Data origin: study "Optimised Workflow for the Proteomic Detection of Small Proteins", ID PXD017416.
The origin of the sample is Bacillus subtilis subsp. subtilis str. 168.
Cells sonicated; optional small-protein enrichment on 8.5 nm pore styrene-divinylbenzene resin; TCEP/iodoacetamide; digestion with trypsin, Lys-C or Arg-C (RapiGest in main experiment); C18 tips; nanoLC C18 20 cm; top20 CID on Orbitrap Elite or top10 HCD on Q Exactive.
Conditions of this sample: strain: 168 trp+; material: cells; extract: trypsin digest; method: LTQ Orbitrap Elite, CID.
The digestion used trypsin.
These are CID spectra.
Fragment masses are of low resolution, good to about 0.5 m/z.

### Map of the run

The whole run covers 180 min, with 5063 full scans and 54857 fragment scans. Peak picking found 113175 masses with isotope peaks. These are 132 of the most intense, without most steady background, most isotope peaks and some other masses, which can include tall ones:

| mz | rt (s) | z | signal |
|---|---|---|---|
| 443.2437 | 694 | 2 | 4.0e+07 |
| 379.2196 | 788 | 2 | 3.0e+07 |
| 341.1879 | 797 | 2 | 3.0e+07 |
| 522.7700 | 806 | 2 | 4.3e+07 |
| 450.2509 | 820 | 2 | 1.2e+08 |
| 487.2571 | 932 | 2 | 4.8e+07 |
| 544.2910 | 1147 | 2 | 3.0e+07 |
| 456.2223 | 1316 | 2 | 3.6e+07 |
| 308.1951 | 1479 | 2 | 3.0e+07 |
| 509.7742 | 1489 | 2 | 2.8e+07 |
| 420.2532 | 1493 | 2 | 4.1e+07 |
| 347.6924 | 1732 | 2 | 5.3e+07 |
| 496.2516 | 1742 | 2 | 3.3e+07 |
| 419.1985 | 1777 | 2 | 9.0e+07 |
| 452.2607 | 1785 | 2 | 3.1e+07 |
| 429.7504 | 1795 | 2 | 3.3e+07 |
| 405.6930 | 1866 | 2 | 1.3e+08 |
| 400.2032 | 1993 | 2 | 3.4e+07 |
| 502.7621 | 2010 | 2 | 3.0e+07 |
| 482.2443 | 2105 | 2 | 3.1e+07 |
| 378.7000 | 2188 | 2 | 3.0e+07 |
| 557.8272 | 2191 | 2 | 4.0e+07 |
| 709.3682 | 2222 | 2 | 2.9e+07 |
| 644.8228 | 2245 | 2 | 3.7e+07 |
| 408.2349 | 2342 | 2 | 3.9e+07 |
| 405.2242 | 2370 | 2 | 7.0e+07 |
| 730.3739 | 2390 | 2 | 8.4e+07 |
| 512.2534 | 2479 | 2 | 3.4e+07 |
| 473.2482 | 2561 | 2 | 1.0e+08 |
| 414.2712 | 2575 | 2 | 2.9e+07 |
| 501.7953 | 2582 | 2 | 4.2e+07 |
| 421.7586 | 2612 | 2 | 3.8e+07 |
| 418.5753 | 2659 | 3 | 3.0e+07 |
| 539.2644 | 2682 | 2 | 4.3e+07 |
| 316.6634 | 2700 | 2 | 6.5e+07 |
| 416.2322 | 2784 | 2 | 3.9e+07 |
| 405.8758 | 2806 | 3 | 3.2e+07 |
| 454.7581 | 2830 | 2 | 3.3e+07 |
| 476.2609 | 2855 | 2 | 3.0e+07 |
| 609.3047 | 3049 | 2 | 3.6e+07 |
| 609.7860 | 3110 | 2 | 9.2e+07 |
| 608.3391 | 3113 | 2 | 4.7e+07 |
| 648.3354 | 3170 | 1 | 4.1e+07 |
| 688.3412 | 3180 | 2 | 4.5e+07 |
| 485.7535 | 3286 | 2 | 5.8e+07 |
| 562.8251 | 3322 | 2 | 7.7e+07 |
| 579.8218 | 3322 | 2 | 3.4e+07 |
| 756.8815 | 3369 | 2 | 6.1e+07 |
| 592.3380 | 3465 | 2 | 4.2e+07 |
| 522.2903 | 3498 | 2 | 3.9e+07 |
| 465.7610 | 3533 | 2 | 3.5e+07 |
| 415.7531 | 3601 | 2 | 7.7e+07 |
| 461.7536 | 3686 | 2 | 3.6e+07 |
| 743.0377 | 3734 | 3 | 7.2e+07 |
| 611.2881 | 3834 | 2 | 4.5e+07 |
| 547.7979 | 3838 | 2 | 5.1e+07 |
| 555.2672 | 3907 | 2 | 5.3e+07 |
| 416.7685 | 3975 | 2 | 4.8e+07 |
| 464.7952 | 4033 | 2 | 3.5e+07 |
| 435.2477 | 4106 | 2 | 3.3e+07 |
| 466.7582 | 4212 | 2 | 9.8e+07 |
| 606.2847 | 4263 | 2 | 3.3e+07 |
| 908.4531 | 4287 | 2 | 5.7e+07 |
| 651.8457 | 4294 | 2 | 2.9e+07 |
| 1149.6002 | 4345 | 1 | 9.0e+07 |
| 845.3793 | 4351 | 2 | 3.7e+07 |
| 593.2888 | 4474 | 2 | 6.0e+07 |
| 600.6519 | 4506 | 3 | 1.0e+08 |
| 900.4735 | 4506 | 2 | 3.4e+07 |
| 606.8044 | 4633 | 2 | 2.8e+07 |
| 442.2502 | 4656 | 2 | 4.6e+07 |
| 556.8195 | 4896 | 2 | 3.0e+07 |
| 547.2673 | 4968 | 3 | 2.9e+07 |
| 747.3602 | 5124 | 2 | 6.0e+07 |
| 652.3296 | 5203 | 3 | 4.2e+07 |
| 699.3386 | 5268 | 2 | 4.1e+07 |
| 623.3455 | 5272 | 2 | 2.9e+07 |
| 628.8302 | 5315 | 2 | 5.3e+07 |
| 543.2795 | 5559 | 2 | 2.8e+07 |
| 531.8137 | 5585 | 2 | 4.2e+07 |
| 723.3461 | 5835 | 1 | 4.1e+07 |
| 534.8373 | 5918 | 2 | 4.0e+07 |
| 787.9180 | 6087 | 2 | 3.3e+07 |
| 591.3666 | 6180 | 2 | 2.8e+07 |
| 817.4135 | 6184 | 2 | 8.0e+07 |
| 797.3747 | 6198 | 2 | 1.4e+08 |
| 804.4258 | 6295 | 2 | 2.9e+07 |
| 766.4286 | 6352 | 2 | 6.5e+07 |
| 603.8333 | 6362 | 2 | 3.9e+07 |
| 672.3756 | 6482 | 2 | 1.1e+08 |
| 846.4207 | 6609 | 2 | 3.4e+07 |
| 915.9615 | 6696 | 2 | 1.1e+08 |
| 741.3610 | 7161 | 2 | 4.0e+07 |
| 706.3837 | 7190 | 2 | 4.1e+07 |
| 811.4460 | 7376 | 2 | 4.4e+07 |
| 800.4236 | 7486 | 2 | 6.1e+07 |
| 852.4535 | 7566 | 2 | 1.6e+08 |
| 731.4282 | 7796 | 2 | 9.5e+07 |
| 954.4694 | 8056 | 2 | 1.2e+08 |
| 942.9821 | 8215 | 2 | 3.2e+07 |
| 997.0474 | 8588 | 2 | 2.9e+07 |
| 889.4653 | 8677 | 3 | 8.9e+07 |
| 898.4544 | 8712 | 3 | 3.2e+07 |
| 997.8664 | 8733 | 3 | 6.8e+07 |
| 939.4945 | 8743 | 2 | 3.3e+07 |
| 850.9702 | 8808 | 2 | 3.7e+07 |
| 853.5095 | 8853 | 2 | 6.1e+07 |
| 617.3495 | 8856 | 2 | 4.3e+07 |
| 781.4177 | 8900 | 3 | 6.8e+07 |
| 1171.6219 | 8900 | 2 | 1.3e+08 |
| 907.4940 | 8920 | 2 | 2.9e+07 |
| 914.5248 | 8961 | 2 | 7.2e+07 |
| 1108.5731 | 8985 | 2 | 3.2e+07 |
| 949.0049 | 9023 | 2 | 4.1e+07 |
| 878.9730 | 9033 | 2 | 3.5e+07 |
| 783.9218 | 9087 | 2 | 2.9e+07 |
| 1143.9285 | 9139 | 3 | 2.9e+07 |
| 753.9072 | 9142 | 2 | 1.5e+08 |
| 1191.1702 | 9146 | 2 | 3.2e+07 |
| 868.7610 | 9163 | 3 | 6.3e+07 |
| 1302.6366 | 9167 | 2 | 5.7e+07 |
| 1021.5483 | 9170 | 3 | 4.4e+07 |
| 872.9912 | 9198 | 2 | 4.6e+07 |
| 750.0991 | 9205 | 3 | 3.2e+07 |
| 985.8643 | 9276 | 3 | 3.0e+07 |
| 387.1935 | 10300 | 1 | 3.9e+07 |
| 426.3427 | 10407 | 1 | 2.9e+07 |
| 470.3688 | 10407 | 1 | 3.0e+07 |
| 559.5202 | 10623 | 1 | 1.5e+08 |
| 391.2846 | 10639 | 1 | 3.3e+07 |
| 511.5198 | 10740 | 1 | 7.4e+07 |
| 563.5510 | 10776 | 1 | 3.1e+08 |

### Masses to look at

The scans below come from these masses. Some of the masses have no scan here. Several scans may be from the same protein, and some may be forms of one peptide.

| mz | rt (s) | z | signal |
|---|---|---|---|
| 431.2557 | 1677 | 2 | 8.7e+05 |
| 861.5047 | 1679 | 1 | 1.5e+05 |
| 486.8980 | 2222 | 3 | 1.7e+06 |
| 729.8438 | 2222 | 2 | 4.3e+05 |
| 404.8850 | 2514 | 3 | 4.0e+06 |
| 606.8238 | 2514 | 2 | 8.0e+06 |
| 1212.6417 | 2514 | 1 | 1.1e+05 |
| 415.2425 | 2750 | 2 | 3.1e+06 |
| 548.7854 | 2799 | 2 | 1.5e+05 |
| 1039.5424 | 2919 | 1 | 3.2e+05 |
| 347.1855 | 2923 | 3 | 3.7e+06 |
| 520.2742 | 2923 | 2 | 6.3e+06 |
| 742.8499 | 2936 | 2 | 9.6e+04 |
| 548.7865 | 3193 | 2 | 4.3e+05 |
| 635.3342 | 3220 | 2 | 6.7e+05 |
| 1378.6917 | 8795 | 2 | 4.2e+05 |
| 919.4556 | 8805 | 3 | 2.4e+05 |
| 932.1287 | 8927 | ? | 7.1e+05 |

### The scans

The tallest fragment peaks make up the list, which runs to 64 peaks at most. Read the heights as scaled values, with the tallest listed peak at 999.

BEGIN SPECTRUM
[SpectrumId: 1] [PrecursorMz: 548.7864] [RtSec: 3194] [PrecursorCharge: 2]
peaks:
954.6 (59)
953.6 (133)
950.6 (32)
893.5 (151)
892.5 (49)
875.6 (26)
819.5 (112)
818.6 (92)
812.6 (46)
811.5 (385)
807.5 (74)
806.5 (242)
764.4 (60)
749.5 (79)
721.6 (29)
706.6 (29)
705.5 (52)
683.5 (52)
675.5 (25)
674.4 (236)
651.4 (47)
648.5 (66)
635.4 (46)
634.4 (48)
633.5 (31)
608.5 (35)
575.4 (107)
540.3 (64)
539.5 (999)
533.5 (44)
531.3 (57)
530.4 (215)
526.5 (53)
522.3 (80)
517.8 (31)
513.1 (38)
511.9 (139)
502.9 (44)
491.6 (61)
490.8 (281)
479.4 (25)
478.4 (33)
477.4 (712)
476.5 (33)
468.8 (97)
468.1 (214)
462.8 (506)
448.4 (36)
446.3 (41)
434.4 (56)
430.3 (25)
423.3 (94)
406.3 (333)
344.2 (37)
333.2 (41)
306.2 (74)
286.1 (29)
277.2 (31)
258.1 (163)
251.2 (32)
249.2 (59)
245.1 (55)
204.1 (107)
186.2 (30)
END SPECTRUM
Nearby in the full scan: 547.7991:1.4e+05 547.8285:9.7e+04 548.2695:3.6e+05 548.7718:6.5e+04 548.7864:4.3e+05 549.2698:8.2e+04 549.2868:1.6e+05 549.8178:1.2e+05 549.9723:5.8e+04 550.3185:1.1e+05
Labelled peaks: 186.2 (y(2)-H2O), 204.1 (y(2)), 258.1 (a(2)), 286.1 (b(2)), 333.2 (y(3)), 406.3 (y(7)^2+), 423.3 (b(3)), 446.3 (y(4)), 462.8 (y(8)^2+), 522.3 (b(4)), 539.5 (parent-H2O^2+), 575.4 (y(5)), 651.4 (b(5)), 674.4 (y(6)), 675.5 (y(6) isotope), 764.4 (b(6)), 811.5 (y(7)), 812.6 (y(7) isotope), 893.5 (b(7)), 950.6 (b(8))
Proposed sequence: [+57.0215]-DLHVEIEGK [low, 60%]; D[+57.0215]LHVEIEGK [very low, 15%]
Positional isomers that this scan does not fully resolve.

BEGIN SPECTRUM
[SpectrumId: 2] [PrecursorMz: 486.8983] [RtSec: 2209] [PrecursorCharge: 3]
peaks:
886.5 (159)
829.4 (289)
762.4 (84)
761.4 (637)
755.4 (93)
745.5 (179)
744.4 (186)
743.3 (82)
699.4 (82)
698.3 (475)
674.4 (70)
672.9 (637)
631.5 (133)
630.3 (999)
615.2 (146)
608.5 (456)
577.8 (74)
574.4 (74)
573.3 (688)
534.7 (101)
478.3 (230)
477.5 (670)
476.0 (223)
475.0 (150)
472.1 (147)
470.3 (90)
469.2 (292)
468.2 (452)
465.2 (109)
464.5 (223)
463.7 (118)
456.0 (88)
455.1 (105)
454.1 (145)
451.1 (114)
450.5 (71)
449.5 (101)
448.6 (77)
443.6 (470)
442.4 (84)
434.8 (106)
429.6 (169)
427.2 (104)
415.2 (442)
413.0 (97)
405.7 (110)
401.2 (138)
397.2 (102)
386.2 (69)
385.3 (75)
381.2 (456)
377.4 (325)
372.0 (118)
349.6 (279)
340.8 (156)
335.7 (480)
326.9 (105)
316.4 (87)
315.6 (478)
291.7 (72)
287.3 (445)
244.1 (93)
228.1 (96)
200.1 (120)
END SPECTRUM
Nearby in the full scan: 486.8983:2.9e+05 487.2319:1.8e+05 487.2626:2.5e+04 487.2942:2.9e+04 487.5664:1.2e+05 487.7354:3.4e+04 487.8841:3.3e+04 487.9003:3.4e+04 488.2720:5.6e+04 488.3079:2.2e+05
Labelled peaks: 244.1 (b(3)), 287.3 (y(6)^2+), 315.6 (y(7)^2+), 340.8 (b(7)-H2O^2+), 349.6 (b(7)^2+), 381.2 (y(8)^2+), 415.2 (b(8)^2+), 434.8 (b(9)-H2O^2+), 443.6 (b(9)^2+), 468.2 (y(14)^3+), 534.7 (y(11)^2+), 573.3 (y(6)), 574.4 (y(6) isotope), 577.8 (b(12)^2+), 608.5 (y(12)^2+), 630.3 (y(7)), 631.5 (y(7) isotope), 672.9 (y(13)^2+), 698.3 (b(7)), 699.4 (b(7) isotope), 761.4 (y(8)), 762.4 (y(8) isotope), 829.4 (b(8)), 886.5 (b(9))
Proposed sequence: GGEFHAVMGPNGTGK [very high, 99%]

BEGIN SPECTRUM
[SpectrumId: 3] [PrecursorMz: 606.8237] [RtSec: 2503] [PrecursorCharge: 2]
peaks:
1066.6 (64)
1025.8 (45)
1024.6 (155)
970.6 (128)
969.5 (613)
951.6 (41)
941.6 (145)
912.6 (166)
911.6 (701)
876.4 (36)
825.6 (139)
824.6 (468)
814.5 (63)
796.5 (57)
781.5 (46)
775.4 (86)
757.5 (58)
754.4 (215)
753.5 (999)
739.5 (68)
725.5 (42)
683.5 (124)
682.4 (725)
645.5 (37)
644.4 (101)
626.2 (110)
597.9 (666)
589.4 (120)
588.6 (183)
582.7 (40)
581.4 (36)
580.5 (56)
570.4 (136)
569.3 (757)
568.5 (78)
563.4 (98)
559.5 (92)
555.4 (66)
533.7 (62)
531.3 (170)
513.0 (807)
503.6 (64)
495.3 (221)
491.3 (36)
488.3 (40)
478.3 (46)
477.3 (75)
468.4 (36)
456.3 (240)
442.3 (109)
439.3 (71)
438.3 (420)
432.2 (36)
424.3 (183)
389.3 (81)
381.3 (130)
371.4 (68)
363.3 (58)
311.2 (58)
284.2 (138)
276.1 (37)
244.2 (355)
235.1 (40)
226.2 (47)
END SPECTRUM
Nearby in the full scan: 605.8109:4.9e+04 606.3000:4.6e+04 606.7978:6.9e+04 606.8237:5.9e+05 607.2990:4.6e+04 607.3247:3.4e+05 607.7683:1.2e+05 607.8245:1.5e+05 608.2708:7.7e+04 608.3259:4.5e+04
Labelled peaks: 226.2 (y(2)-H2O), 244.2 (y(2)), 284.2 (b(3)-H2O), 363.3 (y(3)-H2O), 371.4 (b(4)-H2O), 381.3 (y(3)), 389.3 (b(4)), 432.2 (a(5)), 438.3 (y(4)), 439.3 (y(4) isotope), 442.3 (b(5)-H2O), 456.3 (y(9)^2+), 513.0 (y(10)^2+), 531.3 (b(6)), 563.4 (y(11)^2+), 569.3 (y(5)), 570.4 (y(5) isotope), 597.9 (parent-H2O^2+), 644.4 (b(7)), 645.5 (b(7) isotope), 682.4 (y(6)), 683.5 (y(6) isotope), 753.5 (y(7)), 754.4 (y(7) isotope), 757.5 (b(8)-H2O), 775.4 (b(8)), 814.5 (b(9)-H2O), 824.6 (y(8)), 825.6 (y(8) isotope), 911.6 (y(9)), 912.6 (y(9) isotope), 951.6 (b(10)-H2O), 969.5 (b(10)), 970.6 (b(10) isotope), 1024.6 (y(10)), 1025.8 (y(10) isotope), 1066.6 (b(11))
Proposed sequence: STLSAAIMGHPK [very high, 99%]

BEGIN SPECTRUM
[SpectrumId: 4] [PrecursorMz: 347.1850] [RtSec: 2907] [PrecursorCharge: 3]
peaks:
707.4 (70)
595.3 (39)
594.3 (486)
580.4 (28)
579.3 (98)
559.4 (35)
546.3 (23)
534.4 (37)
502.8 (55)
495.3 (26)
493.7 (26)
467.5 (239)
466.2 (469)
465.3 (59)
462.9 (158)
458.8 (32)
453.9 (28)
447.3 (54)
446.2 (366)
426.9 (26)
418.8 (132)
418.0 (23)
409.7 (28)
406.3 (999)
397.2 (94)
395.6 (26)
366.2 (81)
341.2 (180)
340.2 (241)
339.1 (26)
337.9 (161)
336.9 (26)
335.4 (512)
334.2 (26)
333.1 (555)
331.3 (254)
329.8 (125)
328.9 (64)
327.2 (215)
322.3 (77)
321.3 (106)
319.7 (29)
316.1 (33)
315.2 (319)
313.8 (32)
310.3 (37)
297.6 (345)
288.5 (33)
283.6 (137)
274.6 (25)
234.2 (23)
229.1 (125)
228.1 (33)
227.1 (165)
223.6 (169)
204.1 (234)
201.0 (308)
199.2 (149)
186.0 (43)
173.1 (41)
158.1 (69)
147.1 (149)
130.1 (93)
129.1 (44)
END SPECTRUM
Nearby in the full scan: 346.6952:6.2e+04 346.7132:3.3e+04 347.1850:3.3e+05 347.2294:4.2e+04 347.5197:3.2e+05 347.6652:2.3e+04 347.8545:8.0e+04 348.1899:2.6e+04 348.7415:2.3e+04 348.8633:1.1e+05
Labelled peaks: 129.1 (y(1)-H2O), 130.1 (y(1)-NH3), 147.1 (y(1)), 186.0 (y(2)-H2O), 201.0 (a(2)), 204.1 (y(2)), 223.6 (y(4)^2+), 229.1 (b(2)), 297.6 (b(5)^2+), 315.2 (y(3)-H2O), 333.1 (y(3)), 337.9 (y(6)^2+), 366.2 (b(3)), 397.2 (y(7)-H2O^2+), 406.3 (y(7)^2+), 418.8 (b(7)^2+), 446.2 (y(4)), 462.9 (y(8)^2+), 465.3 (b(4)), 594.3 (b(5)), 595.3 (b(5) isotope), 707.4 (b(6))
Proposed sequence: DLHVEIEGK [very high, 99%]

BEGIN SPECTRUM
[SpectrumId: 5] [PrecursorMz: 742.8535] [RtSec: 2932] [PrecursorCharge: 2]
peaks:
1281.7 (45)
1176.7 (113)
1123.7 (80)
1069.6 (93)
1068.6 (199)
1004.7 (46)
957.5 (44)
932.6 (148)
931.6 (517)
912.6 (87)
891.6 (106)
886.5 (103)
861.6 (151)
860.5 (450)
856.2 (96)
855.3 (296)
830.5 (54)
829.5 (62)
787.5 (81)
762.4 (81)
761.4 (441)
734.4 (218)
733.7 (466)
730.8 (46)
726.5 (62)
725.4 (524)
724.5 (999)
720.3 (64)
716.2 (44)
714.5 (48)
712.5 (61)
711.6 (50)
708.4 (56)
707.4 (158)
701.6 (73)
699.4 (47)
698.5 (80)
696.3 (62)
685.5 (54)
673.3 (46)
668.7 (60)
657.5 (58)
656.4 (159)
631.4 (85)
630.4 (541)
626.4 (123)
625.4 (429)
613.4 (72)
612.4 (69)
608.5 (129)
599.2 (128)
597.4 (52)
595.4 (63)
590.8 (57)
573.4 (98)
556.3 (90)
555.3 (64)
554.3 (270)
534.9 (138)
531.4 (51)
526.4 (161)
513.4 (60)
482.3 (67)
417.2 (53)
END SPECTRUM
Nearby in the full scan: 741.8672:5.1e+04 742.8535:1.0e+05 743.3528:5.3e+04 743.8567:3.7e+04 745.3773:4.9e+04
Relative to scan 2, the neutral mass is about 26.02 Da heavier. Shared peaks include scan 2's y(6), y(7), y(8), y(11)^2+ and y(12)^2+. Moved by the same mass: that scan's b(7) to 724.5, b(8) to 855.3, b(9) to 912.6.
Labelled peaks: 417.2 (b(4)), 534.9 (y(11)^2+), 554.3 (b(5)), 556.3 (y(6)-NH3), 573.4 (y(6)), 597.4 (a(6)), 608.5 (y(12)^2+), 612.4 (y(7)-H2O), 613.4 (y(7)-NH3), 625.4 (b(6)), 626.4 (b(6) isotope), 630.4 (y(7)), 631.4 (y(7) isotope), 701.6 (y(14)^2+), 724.5 (b(7)), 725.4 (b(7) isotope), 733.7 (parent-H2O^2+), 761.4 (y(8)), 762.4 (y(8) isotope), 855.3 (b(8)), 856.2 (b(8) isotope), 860.5 (y(9)), 861.6 (y(9) isotope), 912.6 (b(9)), 931.6 (y(10)), 932.6 (y(10) isotope), 1068.6 (y(11)), 1069.6 (y(11) isotope), 1281.7 (b(13))
Proposed sequence: [+26.0157]-GGEFHAVMGPNGTGK [moderate, 70%]

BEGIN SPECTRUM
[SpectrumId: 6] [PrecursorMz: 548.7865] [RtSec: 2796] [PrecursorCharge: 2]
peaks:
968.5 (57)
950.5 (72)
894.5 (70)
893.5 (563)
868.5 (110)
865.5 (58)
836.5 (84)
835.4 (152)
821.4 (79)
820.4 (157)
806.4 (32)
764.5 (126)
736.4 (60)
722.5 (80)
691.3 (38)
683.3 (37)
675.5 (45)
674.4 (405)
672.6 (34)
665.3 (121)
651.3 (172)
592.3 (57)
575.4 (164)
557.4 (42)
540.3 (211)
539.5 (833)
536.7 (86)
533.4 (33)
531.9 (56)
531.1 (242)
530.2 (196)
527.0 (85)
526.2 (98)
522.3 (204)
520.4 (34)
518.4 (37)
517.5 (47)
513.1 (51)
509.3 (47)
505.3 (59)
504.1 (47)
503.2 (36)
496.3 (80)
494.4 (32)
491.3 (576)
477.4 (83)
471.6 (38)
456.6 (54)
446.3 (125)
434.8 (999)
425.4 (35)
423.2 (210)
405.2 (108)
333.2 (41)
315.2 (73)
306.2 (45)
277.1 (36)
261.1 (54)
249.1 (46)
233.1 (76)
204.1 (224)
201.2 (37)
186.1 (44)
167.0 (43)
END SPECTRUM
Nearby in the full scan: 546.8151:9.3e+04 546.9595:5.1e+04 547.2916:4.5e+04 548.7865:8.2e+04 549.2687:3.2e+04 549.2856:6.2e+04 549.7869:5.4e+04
Compared with scan 4, the neutral mass is about 57.03 Da heavier. Shared peaks include that scan's y(2), y(3) and y(4). Shifted by that mass, divided by the ion's charge: that scan's b(3) to 423.2, b(4) to 522.3, b(5) to 651.3, b(6) to 764.5, y(7)^2+ to 434.8.
Labelled peaks: 186.1 (y(2)-H2O), 201.2 (a(2)), 204.1 (y(2)), 315.2 (y(3)-H2O), 333.2 (y(3)), 405.2 (b(3)-H2O), 423.2 (b(3)), 434.8 (y(7)^2+), 446.3 (y(4)), 491.3 (y(8)^2+), 522.3 (b(4)), 539.5 (parent-H2O^2+), 557.4 (y(5)-H2O), 575.4 (y(5)), 651.3 (b(5)), 674.4 (y(6)), 675.5 (y(6) isotope), 764.5 (b(6)), 868.5 (y(7)), 893.5 (b(7)), 894.5 (b(7) isotope), 950.5 (b(8))
Proposed sequence: DLH[+57.0215]VEIEGK [moderate, 75%]

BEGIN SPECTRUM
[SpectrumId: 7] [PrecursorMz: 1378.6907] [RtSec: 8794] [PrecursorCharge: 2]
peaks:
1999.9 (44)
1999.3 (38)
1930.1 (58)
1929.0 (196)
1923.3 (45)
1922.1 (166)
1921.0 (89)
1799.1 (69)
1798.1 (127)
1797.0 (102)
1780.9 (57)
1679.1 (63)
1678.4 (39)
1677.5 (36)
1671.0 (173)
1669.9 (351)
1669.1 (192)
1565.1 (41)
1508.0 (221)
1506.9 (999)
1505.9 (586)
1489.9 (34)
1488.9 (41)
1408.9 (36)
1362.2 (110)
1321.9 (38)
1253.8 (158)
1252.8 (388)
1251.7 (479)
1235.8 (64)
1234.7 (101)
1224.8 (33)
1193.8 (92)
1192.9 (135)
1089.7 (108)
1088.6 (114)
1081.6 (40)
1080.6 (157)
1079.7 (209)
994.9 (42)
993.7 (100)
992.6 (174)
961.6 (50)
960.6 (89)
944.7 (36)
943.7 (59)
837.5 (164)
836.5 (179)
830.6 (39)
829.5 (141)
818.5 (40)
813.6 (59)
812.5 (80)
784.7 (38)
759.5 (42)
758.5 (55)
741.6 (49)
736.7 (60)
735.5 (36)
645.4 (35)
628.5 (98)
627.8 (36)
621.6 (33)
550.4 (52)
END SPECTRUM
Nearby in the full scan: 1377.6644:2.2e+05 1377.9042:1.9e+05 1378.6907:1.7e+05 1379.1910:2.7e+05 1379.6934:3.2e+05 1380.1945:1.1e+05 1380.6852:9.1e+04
Labelled peaks: 550.4 (y(4)), 621.6 (y(5)), 628.5 (b(6)-NH3), 645.4 (b(6)), 735.5 (y(6)), 741.6 (b(7)-NH3), 758.5 (b(7)), 812.5 (b(8)-NH3), 818.5 (y(7)-H2O), 829.5 (b(8)), 830.6 (b(8) isotope), 836.5 (y(7)), 943.7 (b(9)-NH3), 944.7 (b(9)-NH3 isotope), 960.6 (b(9)), 961.6 (b(9) isotope), 992.6 (y(9)), 993.7 (y(9) isotope), 1079.7 (y(10)), 1080.6 (y(10) isotope), 1088.6 (b(10)), 1192.9 (y(11)), 1193.8 (y(11) isotope), 1234.7 (b(11)-NH3), 1235.8 (b(11)-NH3 isotope), 1251.7 (b(11)), 1252.8 (b(11) isotope), 1408.9 (y(13)), 1488.9 (y(14)-NH3), 1489.9 (y(14)-NH3 isotope), 1505.9 (y(14)), 1669.1 (y(15)), 1797.0 (y(16)), 1798.1 (y(16) isotope), 1921.0 (b(18))
Proposed sequence: [+57.0215]-AQAGLFLAMQYPSEISGVTNADFLR [moderate, 70%]

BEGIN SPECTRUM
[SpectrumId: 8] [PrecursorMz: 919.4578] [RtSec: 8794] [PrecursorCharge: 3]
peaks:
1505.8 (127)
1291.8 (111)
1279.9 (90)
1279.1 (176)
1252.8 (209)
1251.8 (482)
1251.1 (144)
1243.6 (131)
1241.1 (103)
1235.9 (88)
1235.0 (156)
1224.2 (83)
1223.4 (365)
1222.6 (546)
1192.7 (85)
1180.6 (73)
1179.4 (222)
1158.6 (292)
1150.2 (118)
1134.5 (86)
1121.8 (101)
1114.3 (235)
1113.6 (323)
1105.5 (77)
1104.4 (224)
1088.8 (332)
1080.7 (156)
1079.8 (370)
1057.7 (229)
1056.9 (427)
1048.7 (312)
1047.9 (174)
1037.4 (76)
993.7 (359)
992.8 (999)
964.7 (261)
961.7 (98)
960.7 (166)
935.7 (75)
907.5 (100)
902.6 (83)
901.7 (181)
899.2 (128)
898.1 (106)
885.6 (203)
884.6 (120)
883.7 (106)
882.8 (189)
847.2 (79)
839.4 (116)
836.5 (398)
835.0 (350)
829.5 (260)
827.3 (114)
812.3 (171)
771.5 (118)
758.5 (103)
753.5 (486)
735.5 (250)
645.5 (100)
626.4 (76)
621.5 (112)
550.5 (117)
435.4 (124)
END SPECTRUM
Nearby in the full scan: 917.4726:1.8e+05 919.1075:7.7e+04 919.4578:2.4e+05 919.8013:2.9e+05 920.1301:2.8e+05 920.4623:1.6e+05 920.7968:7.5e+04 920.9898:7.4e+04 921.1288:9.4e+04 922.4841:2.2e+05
Labelled peaks: no assignments
Proposed sequence: unidentified

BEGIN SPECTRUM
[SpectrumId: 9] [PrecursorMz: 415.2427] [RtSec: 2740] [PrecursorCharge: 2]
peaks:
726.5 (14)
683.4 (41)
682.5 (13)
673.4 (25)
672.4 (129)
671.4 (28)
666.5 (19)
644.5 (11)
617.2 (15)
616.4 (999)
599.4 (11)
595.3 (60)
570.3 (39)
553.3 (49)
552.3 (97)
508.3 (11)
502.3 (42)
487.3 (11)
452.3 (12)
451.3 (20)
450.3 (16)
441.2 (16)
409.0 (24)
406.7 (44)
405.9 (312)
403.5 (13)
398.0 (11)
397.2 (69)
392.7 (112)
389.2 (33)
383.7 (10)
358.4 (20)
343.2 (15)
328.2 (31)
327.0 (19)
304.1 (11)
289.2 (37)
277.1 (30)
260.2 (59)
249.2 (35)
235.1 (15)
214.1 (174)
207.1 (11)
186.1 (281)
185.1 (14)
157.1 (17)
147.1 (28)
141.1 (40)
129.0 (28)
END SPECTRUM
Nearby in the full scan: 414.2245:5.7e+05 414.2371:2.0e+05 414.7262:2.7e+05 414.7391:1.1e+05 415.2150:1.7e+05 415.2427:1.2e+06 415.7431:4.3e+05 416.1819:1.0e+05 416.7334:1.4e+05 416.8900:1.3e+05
Labelled peaks: 129.0 (y(1)-H2O), 147.1 (y(1)), 186.1 (a(2)), 214.1 (b(2)), 260.2 (y(2)), 328.2 (b(3)), 389.2 (y(3)), 405.9 (parent-H2O^2+), 502.3 (y(4)), 552.3 (b(5)-H2O), 570.3 (b(5)), 616.4 (y(5)), 617.2 (y(5) isotope), 683.4 (b(6))
Proposed sequence: [+57.0215]-GVNLEIK [moderate, 70%]

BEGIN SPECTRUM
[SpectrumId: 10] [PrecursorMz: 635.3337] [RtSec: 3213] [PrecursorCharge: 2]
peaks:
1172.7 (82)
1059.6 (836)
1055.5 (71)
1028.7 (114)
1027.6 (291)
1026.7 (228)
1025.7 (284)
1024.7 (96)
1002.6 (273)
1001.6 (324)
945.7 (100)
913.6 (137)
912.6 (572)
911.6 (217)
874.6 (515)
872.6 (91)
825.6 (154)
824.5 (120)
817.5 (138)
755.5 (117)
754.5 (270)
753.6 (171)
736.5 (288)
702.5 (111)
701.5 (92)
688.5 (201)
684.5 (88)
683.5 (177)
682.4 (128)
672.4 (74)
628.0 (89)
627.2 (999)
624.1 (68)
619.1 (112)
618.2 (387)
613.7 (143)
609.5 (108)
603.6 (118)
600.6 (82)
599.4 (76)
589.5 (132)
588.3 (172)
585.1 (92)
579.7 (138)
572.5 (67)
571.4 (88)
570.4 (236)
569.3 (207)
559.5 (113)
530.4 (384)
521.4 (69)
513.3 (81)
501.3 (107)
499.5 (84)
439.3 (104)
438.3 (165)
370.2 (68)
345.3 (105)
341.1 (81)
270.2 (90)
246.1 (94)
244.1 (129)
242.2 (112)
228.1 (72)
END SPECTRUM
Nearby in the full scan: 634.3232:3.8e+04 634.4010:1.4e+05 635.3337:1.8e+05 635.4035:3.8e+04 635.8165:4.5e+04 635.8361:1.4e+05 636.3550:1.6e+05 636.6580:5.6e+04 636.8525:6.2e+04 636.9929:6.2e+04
Labelled peaks: no assignments
Proposed sequence: none found

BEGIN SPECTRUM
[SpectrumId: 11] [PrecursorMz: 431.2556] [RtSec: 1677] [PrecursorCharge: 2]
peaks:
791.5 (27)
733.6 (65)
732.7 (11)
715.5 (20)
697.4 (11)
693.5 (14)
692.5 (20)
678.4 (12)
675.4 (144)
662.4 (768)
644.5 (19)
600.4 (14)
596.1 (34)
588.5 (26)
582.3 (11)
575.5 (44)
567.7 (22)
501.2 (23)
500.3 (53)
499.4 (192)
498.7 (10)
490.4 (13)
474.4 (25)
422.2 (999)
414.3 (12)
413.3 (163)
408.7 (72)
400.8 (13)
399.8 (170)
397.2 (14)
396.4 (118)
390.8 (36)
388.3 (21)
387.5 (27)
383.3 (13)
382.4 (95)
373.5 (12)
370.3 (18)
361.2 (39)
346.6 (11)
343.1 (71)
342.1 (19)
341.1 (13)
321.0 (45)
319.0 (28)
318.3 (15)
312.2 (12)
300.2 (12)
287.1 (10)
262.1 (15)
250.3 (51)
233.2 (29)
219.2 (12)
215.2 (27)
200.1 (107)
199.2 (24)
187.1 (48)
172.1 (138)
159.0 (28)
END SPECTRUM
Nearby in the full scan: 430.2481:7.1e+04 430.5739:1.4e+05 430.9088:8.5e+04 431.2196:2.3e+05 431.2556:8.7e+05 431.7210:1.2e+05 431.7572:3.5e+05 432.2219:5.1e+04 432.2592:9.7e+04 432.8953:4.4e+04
Labelled peaks: 172.1 (a(2)), 200.1 (b(2)), 361.2 (y(3)), 422.2 (parent-H2O^2+), 474.4 (y(4)), 501.2 (b(5)), 575.5 (y(5)), 662.4 (y(6)), 733.6 (y(7))
Proposed sequence: [+57.0215]-AASTLTIK [high, 85%]

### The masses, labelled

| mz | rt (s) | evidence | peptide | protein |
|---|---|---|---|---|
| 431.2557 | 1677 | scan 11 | [+57.0215]-AASTLTIK | sufC |
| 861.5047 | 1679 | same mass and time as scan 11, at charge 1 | [+57.0215]-AASTLTIK | sufC |
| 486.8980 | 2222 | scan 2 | GGEFHAVMGPNGTGK | sufC |
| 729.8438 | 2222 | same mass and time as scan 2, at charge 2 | GGEFHAVMGPNGTGK | sufC |
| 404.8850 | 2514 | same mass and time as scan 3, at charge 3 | STLSAAIMGHPK | sufC |
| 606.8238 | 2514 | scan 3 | STLSAAIMGHPK | sufC |
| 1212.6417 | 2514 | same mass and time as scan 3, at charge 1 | STLSAAIMGHPK | sufC |
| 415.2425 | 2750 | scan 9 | [+57.0215]-GVNLEIK (uncertain) | sufC, if the peptide is right |
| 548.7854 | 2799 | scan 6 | DLH[+57.0215]VEIEGK (uncertain) | sufC, if the peptide is right |
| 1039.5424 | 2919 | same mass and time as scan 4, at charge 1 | DLHVEIEGK | sufC |
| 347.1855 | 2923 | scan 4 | DLHVEIEGK | sufC |
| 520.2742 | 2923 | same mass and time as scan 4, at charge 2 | DLHVEIEGK | sufC |
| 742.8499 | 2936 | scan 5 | [+26.0157]-GGEFHAVMGPNGTGK (uncertain) | sufC, if the peptide is right |
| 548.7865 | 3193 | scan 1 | [+57.0215]-DLHVEIEGK (uncertain) | sufC, if the peptide is right |
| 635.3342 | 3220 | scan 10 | unlabelled | - |
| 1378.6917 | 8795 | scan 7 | [+57.0215]-AQAGLFLAMQYPSEISGVTNADFLR (uncertain) | sufC, if the peptide is right |
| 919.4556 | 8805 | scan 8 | unlabelled | - |
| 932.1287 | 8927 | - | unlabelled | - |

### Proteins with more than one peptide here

- Scans 2, 3, 4 and 11: 4 peptides of Vegetative protein 296 (sufC, P80866). These scans cover residues 2-18 and 30-56 of its 261 residues. Scans 1, 5, 6, 7 and 9 may belong here too.